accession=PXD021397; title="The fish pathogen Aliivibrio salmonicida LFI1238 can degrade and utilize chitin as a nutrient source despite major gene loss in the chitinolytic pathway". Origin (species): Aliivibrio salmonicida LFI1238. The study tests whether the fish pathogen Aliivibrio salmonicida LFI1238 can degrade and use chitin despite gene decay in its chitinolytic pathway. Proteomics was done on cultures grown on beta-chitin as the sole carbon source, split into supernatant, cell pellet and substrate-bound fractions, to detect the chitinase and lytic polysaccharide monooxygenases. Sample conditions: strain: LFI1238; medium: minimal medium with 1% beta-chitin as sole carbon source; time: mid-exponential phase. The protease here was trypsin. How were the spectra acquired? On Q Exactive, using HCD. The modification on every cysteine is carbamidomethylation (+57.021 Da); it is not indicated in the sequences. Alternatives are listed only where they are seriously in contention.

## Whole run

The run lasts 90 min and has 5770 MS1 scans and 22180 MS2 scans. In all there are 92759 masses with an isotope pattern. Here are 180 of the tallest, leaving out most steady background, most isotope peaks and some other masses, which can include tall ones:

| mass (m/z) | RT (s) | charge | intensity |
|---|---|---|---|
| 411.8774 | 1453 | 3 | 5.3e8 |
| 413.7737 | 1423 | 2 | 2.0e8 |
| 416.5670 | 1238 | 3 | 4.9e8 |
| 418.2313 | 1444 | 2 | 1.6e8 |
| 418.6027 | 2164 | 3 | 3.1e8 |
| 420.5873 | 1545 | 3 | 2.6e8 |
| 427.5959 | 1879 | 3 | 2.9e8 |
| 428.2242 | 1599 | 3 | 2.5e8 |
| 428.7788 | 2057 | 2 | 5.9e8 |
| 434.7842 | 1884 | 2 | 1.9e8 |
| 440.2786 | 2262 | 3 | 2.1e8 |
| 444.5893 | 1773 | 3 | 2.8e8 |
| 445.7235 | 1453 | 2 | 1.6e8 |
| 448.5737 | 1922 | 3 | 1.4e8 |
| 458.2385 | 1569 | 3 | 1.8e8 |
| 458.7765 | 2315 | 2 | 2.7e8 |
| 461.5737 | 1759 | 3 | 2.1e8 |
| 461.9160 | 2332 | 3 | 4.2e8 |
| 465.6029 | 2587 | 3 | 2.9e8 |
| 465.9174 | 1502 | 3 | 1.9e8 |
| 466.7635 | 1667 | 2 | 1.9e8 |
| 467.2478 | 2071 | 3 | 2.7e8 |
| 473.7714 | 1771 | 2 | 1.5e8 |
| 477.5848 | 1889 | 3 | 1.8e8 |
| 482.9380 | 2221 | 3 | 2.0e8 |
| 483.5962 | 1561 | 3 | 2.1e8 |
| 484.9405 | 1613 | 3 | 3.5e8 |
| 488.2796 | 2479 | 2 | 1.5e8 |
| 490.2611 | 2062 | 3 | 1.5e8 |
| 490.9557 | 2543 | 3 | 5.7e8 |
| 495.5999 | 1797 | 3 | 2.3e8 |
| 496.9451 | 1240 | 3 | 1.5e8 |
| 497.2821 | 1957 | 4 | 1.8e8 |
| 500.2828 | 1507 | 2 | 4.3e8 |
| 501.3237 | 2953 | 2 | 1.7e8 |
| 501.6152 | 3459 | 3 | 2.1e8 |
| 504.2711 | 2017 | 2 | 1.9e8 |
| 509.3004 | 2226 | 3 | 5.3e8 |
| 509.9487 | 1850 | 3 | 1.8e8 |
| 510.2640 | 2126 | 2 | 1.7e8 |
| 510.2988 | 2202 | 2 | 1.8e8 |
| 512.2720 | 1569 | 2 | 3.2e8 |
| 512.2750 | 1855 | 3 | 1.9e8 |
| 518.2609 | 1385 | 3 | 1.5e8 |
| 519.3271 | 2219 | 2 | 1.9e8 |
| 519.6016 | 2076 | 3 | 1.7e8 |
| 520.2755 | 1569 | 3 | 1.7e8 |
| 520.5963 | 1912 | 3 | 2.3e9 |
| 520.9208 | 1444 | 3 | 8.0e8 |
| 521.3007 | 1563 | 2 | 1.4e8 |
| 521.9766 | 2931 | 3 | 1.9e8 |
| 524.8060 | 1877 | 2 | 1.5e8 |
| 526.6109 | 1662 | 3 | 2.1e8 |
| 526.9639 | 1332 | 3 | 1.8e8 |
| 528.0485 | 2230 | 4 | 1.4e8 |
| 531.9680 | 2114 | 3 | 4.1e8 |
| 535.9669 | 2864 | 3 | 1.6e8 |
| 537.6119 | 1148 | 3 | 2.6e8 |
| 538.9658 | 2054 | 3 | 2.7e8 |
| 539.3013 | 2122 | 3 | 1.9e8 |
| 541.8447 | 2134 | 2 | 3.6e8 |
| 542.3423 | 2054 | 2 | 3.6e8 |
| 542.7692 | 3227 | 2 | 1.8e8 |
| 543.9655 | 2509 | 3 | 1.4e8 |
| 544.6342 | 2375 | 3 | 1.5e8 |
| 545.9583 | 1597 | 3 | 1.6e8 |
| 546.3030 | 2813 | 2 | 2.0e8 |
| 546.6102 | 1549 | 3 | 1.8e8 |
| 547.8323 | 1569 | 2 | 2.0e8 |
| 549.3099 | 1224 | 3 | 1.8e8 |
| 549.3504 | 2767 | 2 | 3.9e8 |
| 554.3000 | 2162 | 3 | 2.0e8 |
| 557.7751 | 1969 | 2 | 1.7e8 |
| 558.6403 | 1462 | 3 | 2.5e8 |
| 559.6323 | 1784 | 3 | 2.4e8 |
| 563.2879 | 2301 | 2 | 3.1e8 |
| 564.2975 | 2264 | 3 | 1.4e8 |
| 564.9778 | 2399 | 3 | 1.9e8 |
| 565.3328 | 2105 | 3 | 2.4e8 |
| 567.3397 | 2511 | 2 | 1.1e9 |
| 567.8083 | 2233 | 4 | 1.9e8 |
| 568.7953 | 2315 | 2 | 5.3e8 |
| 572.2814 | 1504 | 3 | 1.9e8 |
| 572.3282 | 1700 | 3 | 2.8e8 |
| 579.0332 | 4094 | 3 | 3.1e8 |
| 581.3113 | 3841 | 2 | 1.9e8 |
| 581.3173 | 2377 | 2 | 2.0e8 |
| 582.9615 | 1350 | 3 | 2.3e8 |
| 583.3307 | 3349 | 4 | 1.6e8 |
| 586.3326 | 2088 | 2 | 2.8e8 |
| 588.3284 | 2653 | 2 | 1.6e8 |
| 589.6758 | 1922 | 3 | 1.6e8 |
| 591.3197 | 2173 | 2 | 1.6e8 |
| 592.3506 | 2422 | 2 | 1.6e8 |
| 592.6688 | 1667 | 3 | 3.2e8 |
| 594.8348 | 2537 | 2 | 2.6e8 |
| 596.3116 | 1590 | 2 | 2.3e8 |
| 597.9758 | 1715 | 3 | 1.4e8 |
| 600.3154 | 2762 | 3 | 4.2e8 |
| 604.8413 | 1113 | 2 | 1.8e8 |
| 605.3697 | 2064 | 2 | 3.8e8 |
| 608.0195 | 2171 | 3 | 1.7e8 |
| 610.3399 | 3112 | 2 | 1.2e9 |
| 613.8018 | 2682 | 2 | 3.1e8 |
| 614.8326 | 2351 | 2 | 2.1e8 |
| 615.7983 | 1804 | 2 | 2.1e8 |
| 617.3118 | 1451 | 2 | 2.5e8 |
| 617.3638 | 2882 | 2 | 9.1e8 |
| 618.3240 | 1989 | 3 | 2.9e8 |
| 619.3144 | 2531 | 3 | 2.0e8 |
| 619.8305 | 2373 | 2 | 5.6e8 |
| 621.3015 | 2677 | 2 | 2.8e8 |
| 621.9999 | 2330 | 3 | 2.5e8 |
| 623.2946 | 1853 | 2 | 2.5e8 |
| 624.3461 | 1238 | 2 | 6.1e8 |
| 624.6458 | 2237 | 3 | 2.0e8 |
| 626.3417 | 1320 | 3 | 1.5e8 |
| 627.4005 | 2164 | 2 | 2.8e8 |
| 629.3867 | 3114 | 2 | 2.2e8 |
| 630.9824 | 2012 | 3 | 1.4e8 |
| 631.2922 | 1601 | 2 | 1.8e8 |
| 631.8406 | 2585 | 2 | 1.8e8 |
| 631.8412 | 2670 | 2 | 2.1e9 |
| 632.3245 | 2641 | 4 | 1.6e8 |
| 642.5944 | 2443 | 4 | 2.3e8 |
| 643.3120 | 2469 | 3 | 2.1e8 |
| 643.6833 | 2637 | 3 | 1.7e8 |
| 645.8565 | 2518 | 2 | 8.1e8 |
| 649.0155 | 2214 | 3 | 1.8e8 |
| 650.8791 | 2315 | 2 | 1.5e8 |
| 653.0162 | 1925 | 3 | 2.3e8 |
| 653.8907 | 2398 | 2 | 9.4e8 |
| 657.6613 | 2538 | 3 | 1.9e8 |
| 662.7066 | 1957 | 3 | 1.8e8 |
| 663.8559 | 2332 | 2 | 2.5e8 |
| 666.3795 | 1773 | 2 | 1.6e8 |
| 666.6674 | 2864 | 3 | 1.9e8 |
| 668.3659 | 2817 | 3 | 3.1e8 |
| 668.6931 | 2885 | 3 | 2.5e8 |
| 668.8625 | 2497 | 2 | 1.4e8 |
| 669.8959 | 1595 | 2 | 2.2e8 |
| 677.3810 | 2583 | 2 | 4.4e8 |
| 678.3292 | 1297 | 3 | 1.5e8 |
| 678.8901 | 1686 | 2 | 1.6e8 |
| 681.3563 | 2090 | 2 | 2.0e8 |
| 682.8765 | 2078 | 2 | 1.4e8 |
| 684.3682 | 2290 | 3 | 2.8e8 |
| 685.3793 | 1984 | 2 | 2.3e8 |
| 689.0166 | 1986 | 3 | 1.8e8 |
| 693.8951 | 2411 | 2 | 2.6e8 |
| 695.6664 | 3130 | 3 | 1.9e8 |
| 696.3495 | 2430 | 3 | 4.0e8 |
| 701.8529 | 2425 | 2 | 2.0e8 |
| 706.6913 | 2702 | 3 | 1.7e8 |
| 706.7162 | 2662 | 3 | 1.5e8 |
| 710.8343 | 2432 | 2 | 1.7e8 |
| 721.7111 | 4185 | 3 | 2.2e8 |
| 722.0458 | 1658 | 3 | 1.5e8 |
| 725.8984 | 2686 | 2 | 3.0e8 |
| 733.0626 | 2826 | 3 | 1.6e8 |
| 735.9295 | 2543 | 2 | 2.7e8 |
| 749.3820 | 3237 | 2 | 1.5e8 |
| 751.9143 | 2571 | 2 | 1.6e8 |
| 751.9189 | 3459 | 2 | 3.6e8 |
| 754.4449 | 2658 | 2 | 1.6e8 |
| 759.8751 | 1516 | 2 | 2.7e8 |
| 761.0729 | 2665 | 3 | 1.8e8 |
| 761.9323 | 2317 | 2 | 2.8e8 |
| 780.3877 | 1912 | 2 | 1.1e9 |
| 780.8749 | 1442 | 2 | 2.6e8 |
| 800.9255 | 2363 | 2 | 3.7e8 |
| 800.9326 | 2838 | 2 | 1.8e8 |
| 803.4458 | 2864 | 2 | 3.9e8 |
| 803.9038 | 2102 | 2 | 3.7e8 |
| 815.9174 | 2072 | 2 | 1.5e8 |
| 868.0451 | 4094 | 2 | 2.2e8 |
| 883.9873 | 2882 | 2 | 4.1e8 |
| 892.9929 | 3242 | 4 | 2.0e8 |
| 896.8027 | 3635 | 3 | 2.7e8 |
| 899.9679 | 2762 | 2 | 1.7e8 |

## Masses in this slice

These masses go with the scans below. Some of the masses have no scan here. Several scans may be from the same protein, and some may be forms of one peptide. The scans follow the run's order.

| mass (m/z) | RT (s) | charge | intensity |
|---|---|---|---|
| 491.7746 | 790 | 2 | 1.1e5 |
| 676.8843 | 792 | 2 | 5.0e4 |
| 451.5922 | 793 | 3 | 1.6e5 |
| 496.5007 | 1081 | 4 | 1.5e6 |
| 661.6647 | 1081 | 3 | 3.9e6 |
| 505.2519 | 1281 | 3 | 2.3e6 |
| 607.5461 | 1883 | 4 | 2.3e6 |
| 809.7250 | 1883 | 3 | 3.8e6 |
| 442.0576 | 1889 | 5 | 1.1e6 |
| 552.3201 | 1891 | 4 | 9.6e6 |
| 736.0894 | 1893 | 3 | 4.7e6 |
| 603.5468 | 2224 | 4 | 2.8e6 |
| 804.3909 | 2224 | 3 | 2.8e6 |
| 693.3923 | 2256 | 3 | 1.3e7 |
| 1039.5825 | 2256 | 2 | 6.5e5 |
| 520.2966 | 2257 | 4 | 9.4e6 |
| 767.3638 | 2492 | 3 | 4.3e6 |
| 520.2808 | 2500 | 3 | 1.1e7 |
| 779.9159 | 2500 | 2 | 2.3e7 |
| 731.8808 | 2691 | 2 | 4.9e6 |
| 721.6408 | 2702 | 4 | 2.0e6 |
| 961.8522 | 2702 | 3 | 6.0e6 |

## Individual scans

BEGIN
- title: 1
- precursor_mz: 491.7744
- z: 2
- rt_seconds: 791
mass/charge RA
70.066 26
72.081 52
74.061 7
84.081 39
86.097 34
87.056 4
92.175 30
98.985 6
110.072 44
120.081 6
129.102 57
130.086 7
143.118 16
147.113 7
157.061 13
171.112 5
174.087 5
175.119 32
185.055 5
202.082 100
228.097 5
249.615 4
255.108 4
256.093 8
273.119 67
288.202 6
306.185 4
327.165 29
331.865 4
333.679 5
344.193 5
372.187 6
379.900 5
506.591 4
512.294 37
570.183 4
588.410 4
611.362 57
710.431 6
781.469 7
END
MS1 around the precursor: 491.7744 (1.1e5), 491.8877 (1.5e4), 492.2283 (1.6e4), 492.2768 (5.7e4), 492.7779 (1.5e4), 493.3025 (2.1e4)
Identified fragments: {"y1": 175.12, "y2": 288.20, "y4": 512.29, "y5": 611.36, "y5^2": 306.19, "y6": 710.43, "y7": 781.47, "b2": 202.08, "b3": 273.12, "b4": 372.19, "b2-17": 185.06, "b3-18": 255.11, "b3-17": 256.09, "a2": 174.09, "a4": 344.19, "int AV-28": 143.12, "int AV": 171.11, "Imm-V": 72.08, "Imm-L/I": 86.10, "Imm-N": 87.06, "Imm-H": 110.07}
Proposed peptide: SNAVVSHIR, 0.99

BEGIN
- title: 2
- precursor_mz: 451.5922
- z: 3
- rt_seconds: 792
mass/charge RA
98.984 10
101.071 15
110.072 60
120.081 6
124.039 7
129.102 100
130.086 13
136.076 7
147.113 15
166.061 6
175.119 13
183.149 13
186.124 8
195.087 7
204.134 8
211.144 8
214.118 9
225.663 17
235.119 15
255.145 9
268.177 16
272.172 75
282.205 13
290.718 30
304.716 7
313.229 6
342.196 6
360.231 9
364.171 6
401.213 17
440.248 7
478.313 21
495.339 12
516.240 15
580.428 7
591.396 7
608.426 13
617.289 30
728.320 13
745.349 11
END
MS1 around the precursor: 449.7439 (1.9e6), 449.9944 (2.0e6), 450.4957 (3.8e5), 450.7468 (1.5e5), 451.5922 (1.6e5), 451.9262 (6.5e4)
Identified fragments: {"y1": 175.12, "y2": 272.17, "y3": 401.21, "y4": 516.24, "y5": 617.29, "y6": 745.35, "b4": 495.34, "b5": 608.43, "b5^2": 304.72, "y2-17": 255.15, "y6-17": 728.32, "y6-18^2": 364.17, "b2-17": 268.18, "b4-17": 478.31, "b5-17": 591.40, "b6-17^2": 360.23, "a5": 580.43, "int PL-28": 183.15, "int PL": 211.14, "Imm-Q": 101.07}
Proposed peptide: KRPLLQTDEPR, 0.99

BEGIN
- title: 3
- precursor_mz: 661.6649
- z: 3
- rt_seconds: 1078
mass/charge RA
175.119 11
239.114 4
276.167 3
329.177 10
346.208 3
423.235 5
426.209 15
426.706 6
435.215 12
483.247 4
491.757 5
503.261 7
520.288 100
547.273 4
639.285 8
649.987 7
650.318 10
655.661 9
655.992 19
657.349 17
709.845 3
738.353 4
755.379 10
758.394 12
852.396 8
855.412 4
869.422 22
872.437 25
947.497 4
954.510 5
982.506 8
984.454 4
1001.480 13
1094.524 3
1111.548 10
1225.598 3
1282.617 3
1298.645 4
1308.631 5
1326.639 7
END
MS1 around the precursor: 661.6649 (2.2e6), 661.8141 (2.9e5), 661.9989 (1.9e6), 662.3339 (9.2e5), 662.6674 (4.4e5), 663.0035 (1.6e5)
Identified fragments: {"y1": 175.12, "y2": 276.17, "y3": 423.24, "y4": 520.29, "y5": 657.35, "y5^2": 329.18, "y6": 758.39, "y7": 872.44, "y8": 1001.48, "b7": 755.38, "b8": 869.42, "b8^2": 435.22, "b9": 982.51, "b9^2": 491.76, "b10": 1111.55, "b11": 1225.60, "b12": 1326.64, "y4-17": 503.26, "y7-17": 855.41, "y8-17": 984.45, "b6-17": 639.29, "b7-17": 738.35, "b8-17": 852.40, "b8-18^2": 426.21, "b8-17^2": 426.71, "b9-17^2": 483.25, "b10-17": 1094.52, "b10-18^2": 547.27, "b12-18": 1308.63, "a9": 954.51, "a12": 1298.65, "p-18^3": 655.66, "p-17^3": 655.99, "int TH": 239.11}
Proposed peptide: QANRGEVNLENTHPFTR, 0.99

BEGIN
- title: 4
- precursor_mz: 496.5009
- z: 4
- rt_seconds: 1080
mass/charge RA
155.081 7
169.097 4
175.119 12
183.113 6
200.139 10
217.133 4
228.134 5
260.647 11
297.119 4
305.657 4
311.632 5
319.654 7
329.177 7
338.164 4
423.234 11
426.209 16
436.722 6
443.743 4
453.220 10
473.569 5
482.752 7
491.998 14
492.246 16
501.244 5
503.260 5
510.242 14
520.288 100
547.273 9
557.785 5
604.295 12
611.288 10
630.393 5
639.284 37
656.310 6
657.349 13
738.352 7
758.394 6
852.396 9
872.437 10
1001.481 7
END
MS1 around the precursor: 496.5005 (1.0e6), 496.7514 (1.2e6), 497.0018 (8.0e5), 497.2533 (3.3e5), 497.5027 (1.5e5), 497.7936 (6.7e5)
Same neutral mass as scan 3, at another charge and at about the same time. The peaks in common include that scan's y1, y3, y4, y5, y5^2, y6, y7 and y8.
Identified fragments: {"y1": 175.12, "y3": 423.23, "y4": 520.29, "y4^2": 260.65, "y5": 657.35, "y5^2": 329.18, "y6": 758.39, "y7": 872.44, "y7^2": 436.72, "y8": 1001.48, "y8^2": 501.24, "y9^2": 557.79, "b6": 656.31, "y4-17": 503.26, "b3-17": 297.12, "b4-17": 453.22, "b5-17": 510.24, "b6-17": 639.28, "b6-18^2": 319.65, "b7-17": 738.35, "b8-17": 852.40, "b8-18^2": 426.21, "b9-18^2": 482.75, "b10-18^2": 547.27, "b11-18^2": 604.30, "p-18^4": 492.00, "p-17^4": 492.25, "int NL-28": 200.14, "int NL": 228.13}
Proposed peptide: QANRGEVNLENTHPFTR, 0.99

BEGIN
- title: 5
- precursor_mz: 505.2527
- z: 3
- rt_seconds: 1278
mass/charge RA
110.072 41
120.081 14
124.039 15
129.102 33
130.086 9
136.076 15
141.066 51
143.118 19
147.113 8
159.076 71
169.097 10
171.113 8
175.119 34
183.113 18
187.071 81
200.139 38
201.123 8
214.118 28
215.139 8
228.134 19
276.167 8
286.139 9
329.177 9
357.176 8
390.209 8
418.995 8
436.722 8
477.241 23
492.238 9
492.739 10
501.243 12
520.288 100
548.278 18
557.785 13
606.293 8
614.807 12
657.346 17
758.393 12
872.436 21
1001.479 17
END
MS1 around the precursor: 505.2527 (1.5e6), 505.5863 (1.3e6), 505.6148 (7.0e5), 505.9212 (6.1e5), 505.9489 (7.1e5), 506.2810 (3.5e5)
Compared with scan 3, this peptide measures about 469.24 Da lighter. Shared peaks include that scan's y1, y2, y4, y5, y5^2, y6, y7 and y8. Moved by the same mass: that scan's b7 to 286.14 (b3 here).
Identified fragments: {"y1": 175.12, "y2": 276.17, "y4": 520.29, "y5": 657.35, "y5^2": 329.18, "y6": 758.39, "y7": 872.44, "y7^2": 436.72, "y8": 1001.48, "y8^2": 501.24, "y9^2": 557.79, "y10^2": 614.81, "b2": 187.07, "b3": 286.14, "y8-18^2": 492.24, "y10-17^2": 606.29, "a2": 159.08, "int NL-28": 200.14, "int VN": 214.12, "int NL": 228.13, "int NLE": 357.18, "Imm-H": 110.07, "Imm-F": 120.08, "y8-18^2 13C": 492.74}
Proposed peptide: GEVNLENTHPFTR, 0.99

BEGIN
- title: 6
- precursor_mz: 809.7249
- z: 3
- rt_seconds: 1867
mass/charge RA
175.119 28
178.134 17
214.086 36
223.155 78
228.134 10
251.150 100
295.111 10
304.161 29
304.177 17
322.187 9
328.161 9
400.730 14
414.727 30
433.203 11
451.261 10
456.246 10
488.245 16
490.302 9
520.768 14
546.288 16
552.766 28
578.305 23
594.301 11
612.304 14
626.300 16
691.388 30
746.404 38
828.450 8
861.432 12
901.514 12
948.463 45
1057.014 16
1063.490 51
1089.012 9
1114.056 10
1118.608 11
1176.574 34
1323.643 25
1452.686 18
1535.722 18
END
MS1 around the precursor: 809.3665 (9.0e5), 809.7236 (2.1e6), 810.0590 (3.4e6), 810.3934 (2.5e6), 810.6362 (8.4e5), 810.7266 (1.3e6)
Identified fragments: {"y1": 175.12, "y2": 304.16, "y3": 433.20, "y4": 546.29, "y6": 746.40, "y7": 861.43, "y8": 948.46, "y9": 1063.49, "y10": 1176.57, "y11": 1323.64, "y12": 1452.69, "y18^2": 1089.01, "b2": 251.15, "b3": 322.19, "b5": 578.31, "b6": 691.39, "b7": 828.45, "b7^2": 414.73, "b8^2": 488.25, "b9^2": 552.77, "b10^2": 626.30, "y13-64": 1535.72, "y18-64^2": 1057.01, "b3-18": 304.18, "a2": 223.16, "int AQQ": 328.16}
Proposed peptide: HLAQQLHM[Oxidation]EFLDSDTVIEER, 0.99

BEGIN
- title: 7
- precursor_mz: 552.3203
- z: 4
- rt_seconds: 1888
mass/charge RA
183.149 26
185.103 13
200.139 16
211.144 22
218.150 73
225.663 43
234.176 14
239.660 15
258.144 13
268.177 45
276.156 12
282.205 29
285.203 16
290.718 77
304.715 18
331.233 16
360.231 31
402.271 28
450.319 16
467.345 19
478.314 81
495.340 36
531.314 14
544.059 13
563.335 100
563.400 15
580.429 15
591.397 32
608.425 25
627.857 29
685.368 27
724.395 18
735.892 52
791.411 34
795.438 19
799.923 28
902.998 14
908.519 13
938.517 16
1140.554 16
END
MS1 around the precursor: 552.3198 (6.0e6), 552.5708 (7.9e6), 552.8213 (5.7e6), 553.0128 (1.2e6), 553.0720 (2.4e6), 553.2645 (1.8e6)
Compared with scan 2, this peptide measures about 853.50 Da heavier. Shared peaks include scan 2's b4, b5 and b5^2.
Identified fragments: {"y2": 218.15, "y3": 331.23, "y4": 402.27, "y5": 531.31, "y10^2": 563.34, "y11^2": 627.86, "y12^2": 685.37, "y13^2": 735.89, "y14^2": 799.92, "b2": 285.20, "b4": 495.34, "b5": 608.43, "b5^2": 304.72, "b15^2": 903.00, "b16^2": 938.52, "y2-18": 200.14, "y14-17^2": 791.41, "b2-17": 268.18, "b4-17": 478.31, "b4-17^2": 239.66, "b5-17": 591.40, "b6-17^2": 360.23, "a4": 467.35, "a5": 580.43, "int PL-28": 183.15, "int PL": 211.14, "int PREVLE": 724.40}
Proposed peptide: KRPLLQTDEPREVLEALAK, 0.99

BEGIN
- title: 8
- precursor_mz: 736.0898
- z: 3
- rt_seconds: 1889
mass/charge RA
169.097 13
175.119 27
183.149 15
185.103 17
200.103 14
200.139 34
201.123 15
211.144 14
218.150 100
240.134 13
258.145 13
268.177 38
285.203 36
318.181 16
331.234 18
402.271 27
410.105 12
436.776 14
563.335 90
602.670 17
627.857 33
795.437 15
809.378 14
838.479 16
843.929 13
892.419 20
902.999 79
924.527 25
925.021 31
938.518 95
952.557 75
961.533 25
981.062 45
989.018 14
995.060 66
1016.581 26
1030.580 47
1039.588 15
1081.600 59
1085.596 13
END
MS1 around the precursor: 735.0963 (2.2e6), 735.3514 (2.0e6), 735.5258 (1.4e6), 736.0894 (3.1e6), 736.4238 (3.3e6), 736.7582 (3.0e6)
The same neutral mass as scan 7, in a different charge state and at about the same time. Shared peaks include that scan's b2, b15^2, b16^2, y2, y3, y4, y10^2 and y11^2.
Identified fragments: {"y2": 218.15, "y3": 331.23, "y4": 402.27, "y10^2": 563.34, "y11^2": 627.86, "y17^2": 961.53, "y18^2": 1039.59, "b2": 285.20, "b8": 952.56, "b9": 1081.60, "b14^2": 838.48, "b15^2": 903.00, "b16^2": 938.52, "b17^2": 995.06, "b18^2": 1030.58, "y2-18": 200.14, "y2-17": 201.12, "b2-17": 268.18, "int PL-28": 183.15, "int PL": 211.14}
Proposed peptide: KRPLLQTDEPREVLEALAK, 0.99

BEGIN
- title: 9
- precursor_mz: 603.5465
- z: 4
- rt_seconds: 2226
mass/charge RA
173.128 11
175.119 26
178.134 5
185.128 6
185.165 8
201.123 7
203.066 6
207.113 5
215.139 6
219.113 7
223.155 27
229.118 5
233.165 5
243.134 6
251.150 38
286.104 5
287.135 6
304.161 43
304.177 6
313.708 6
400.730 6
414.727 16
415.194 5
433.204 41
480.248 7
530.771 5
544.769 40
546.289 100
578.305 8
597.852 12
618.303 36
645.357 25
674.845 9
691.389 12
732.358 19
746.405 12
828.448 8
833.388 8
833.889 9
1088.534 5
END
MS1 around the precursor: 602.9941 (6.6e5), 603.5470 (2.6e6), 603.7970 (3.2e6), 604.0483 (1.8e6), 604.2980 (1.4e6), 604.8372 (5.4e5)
Relative to scan 6, this peptide measures about 16.00 Da lighter. Shared peaks include that scan's b6, b7, b7^2, y1, y2, y3, y4 and y6. Moved by the same mass, divided by the ion's charge: that scan's b8^2 to 480.25, b9^2 to 544.77, b10^2 to 618.30.
Identified fragments: {"y1": 175.12, "y2": 304.16, "y3": 433.20, "y4": 546.29, "y5": 645.36, "y6": 746.41, "b2": 251.15, "b5": 578.31, "b6": 691.39, "b7": 828.45, "b7^2": 414.73, "b8^2": 480.25, "b9": 1088.53, "b9^2": 544.77, "b10^2": 618.30, "b11^2": 674.85, "b12^2": 732.36, "b14^2": 833.39, "y2-17": 287.14, "y3-18": 415.19, "b3-18": 304.18, "a2": 223.16, "int TV-28": 173.13, "int LA": 185.13, "int TV": 201.12, "int DS": 203.07, "int IE-28": 215.14, "int LD": 229.12, "int IE": 243.13, "b14^2 13C": 833.89}
Proposed peptide: HLAQQLHMEFLDSDTVIEER, 0.99

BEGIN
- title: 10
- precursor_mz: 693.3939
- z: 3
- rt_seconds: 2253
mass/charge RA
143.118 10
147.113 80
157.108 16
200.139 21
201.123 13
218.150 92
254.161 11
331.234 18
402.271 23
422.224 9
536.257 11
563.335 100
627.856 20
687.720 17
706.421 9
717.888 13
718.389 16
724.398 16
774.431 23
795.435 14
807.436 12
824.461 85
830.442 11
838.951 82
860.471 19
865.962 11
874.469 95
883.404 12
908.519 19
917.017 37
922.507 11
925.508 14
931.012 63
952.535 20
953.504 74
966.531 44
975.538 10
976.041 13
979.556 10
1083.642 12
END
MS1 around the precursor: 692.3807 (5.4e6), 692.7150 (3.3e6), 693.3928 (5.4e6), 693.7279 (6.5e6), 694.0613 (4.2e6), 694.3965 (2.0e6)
Relative to scan 8, the neutral mass is about 128.09 Da lighter. Recurring here: scan 8's y2, y3, y4, y10^2 and y11^2. Shifted by that mass, divided by the ion's charge: scan 8's b8 to 824.46 (b7 here), b9 to 953.50 (b8 here), b14^2 to 774.43 (b13^2 here), b15^2 to 838.95 (b14^2 here), b16^2 to 874.47 (b15^2 here).
Identified fragments: {"y1": 147.11, "y2": 218.15, "y3": 331.23, "y4": 402.27, "y10^2": 563.34, "y11^2": 627.86, "b2": 254.16, "b7": 824.46, "b8": 953.50, "b12^2": 717.89, "b13^2": 774.43, "b14^2": 838.95, "b15^2": 874.47, "b16^2": 931.01, "b17^2": 966.53, "y2-18": 200.14, "y2-17": 201.12, "y17-18^2": 952.54, "b7-17": 807.44, "b14-17^2": 830.44, "b15-17^2": 865.96, "b16-17^2": 922.51, "a8": 925.51, "p-17^3": 687.72, "int PREVLE": 724.40, "b12^2 13C": 718.39}
Proposed peptide: RPLLQTDEPREVLEALAK, 0.99

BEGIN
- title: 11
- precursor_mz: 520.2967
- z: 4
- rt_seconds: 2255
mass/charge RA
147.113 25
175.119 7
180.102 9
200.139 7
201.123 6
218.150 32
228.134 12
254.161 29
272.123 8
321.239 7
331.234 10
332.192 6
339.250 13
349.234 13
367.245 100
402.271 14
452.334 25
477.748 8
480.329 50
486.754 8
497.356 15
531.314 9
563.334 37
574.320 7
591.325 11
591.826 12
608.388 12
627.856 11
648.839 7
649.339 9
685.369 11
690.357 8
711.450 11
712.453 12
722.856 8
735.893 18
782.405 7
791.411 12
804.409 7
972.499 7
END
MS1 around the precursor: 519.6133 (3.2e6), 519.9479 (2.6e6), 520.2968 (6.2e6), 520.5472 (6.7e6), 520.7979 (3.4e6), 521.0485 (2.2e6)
The same neutral mass as scan 10, in a different charge state and at about the same time. Shared peaks include scan 10's b2, y1, y2, y3, y4, y10^2 and y11^2.
Identified fragments: {"y1": 147.11, "y2": 218.15, "y3": 331.23, "y4": 402.27, "y5": 531.31, "y10^2": 563.33, "y11^2": 627.86, "y12^2": 685.37, "y13^2": 735.89, "b2": 254.16, "b3": 367.25, "b4": 480.33, "b5": 608.39, "y2-18": 200.14, "y2-17": 201.12, "y14-17^2": 791.41, "b3-18": 349.23, "b3-18^2": 175.12, "a3": 339.25, "a4": 452.33}
Proposed peptide: RPLLQTDEPREVLEALAK, 0.99
Likely co-fragmented peptide: GDVISLPATELEGQK [z=3] - b3 272.12, y3 332.19, y5 574.32, y7 804.41, y9 972.50

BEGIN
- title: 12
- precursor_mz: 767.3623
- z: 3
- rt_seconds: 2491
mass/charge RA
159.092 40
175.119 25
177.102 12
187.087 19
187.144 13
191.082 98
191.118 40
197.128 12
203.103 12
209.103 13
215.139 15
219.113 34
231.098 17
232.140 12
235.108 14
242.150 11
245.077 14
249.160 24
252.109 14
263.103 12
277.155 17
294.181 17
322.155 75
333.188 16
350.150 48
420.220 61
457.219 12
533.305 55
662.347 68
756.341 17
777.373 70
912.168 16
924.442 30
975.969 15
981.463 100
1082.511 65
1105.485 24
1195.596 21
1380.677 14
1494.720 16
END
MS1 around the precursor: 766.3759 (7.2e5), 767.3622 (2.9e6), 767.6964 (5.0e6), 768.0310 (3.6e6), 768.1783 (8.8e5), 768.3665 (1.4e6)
Identified fragments: {"y1": 175.12, "y2": 232.14, "y3": 333.19, "y4": 420.22, "y5": 533.31, "y6": 662.35, "y7": 777.37, "y8": 924.44, "y9": 981.46, "y10": 1082.51, "y11": 1195.60, "y13": 1380.68, "y14": 1494.72, "y18^2": 975.97, "b2": 350.15, "b9": 1105.49, "a2": 322.16, "int LT-28": 187.14, "int FA-28": 191.12, "int LT-18": 197.13, "int AH": 209.10, "int LT": 215.14, "int FA": 219.11, "int FD-28": 235.11, "int QL": 242.15, "int DE": 245.08, "int HN": 252.11, "int FD": 263.10, "int TFAH": 457.22, "Imm-W": 159.09}
Proposed peptide: YWTFAHNGQLTGFDELSTGR, 0.99

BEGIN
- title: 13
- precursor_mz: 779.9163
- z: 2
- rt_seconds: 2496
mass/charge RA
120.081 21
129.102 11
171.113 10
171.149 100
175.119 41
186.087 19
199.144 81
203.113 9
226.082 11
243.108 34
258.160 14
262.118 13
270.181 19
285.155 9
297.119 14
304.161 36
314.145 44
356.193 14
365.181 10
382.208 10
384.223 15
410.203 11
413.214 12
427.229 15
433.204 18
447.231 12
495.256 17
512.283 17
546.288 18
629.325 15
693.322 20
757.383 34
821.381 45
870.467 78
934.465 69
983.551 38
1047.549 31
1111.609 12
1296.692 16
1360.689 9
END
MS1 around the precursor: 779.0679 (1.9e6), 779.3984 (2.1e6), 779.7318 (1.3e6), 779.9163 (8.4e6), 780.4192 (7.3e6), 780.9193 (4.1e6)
Identified fragments: {"y1": 175.12, "y2": 304.16, "y3": 433.20, "y4": 546.29, "y5": 693.32, "y6": 821.38, "y7": 934.47, "y8": 1047.55, "y11": 1360.69, "b2": 199.14, "b3": 270.18, "b4": 384.22, "b5": 512.28, "y5-64": 629.33, "y6-64": 757.38, "y7-64": 870.47, "y8-64": 983.55, "y9-64": 1111.61, "y11-64": 1296.69, "b5-17": 495.26, "a2": 171.15, "int VA": 171.11, "int AN": 186.09, "int NQ": 243.11, "int VAN": 285.16, "int ANQ": 314.15, "int NQI": 356.19, "int VANQ": 413.21, "int ANQI": 427.23}
Proposed peptide: VVANQIIQM[Oxidation]LEER, 0.99

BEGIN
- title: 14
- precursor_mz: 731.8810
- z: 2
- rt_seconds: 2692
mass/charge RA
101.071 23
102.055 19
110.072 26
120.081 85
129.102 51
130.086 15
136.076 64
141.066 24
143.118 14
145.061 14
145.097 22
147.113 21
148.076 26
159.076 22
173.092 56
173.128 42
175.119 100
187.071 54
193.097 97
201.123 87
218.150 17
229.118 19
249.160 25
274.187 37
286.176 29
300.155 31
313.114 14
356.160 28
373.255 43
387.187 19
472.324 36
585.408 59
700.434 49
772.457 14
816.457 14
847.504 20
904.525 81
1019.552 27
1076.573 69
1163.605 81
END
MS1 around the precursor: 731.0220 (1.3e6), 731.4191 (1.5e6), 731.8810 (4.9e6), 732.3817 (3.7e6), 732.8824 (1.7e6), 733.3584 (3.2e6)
Identified fragments: none
Proposed peptide: unidentified

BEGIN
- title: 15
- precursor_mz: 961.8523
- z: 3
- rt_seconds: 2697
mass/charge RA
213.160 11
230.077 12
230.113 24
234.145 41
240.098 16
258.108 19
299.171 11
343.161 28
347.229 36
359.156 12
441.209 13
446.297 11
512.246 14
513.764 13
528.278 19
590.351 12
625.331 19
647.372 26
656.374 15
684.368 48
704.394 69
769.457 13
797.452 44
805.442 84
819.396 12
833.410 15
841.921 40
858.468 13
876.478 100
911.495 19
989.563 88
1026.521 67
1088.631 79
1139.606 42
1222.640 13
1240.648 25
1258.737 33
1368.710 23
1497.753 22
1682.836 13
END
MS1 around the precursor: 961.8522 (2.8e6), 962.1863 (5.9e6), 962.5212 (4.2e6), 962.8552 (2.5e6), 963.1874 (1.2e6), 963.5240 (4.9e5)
Identified fragments: {"y2": 234.15, "y3": 347.23, "y4": 446.30, "y6": 590.35, "y7": 647.37, "y8": 704.39, "y9": 805.44, "y10": 876.48, "y11": 989.56, "y12": 1088.63, "y14": 1258.74, "b4": 528.28, "b6": 684.37, "b7": 797.45, "b8": 911.50, "b9": 1026.52, "b9^2": 513.76, "b10": 1139.61, "b11": 1240.65, "b12": 1368.71, "b13": 1497.75, "b15": 1682.84, "b15^2": 841.92, "y10-18": 858.47, "b11-18": 1222.64, "b15-17^2": 833.41, "a6": 656.37, "a7": 769.46, "int VI": 213.16, "int ND": 230.08, "int TQ": 230.11, "int QE-18": 240.10, "int QE": 258.11, "int QGI": 299.17, "int IND": 343.16, "int TQE": 359.16}
Proposed peptide: IREEGVINDLTQEQGIVLATGGGSVISK, 0.99

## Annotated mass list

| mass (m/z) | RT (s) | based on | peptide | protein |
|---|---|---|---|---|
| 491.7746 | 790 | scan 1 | SNAVVSHIR | Amidotransferase (B6EJU5) |
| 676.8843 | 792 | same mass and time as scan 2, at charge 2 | KRPLLQTDEPR | aroK |
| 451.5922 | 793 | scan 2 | KRPLLQTDEPR | aroK |
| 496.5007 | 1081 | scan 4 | QANRGEVNLENTHPFTR | Amidotransferase (B6EJU5) |
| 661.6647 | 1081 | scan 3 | QANRGEVNLENTHPFTR | Amidotransferase (B6EJU5) |
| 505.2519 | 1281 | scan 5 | GEVNLENTHPFTR | Amidotransferase (B6EJU5) |
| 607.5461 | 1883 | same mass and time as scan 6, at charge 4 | HLAQQLHM[Oxidation]EFLDSDTVIEER | aroK |
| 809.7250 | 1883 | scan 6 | HLAQQLHM[Oxidation]EFLDSDTVIEER | aroK |
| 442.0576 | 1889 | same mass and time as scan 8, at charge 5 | KRPLLQTDEPREVLEALAK | aroK |
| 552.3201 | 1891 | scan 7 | KRPLLQTDEPREVLEALAK | aroK |
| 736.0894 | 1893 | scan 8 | KRPLLQTDEPREVLEALAK | aroK |
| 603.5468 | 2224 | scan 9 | HLAQQLHMEFLDSDTVIEER | aroK |
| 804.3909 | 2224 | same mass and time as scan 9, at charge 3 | HLAQQLHMEFLDSDTVIEER | aroK |
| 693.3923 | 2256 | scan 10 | RPLLQTDEPREVLEALAK | aroK |
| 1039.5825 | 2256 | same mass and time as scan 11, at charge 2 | RPLLQTDEPREVLEALAK | aroK |
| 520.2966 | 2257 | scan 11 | RPLLQTDEPREVLEALAK | aroK |
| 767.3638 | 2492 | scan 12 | YWTFAHNGQLTGFDELSTGR | Amidotransferase (B6EJU5) |
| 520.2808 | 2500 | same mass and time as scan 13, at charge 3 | VVANQIIQM[Oxidation]LEER | aroK |
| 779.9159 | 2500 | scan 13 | VVANQIIQM[Oxidation]LEER | aroK |
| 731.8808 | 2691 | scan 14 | unknown | - |
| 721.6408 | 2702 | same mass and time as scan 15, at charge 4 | IREEGVINDLTQEQGIVLATGGGSVISK | aroK |
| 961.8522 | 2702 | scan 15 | IREEGVINDLTQEQGIVLATGGGSVISK | aroK |

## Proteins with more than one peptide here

- Scans 1, 3, 4, 5 and 12: 4 peptides of Amidotransferase (VSAL_I2392, B6EJU5). These scans cover residues 71-96 and 102-121 of its 275 residues.
- Scans 2, 6, 7, 8, 9, 10, 11, 13 and 15: 6 peptides of Shikimate kinase (aroK, B6EM43). These scans cover residues 23-42, 61-88, 119-137 and 160-172 of its 172 residues.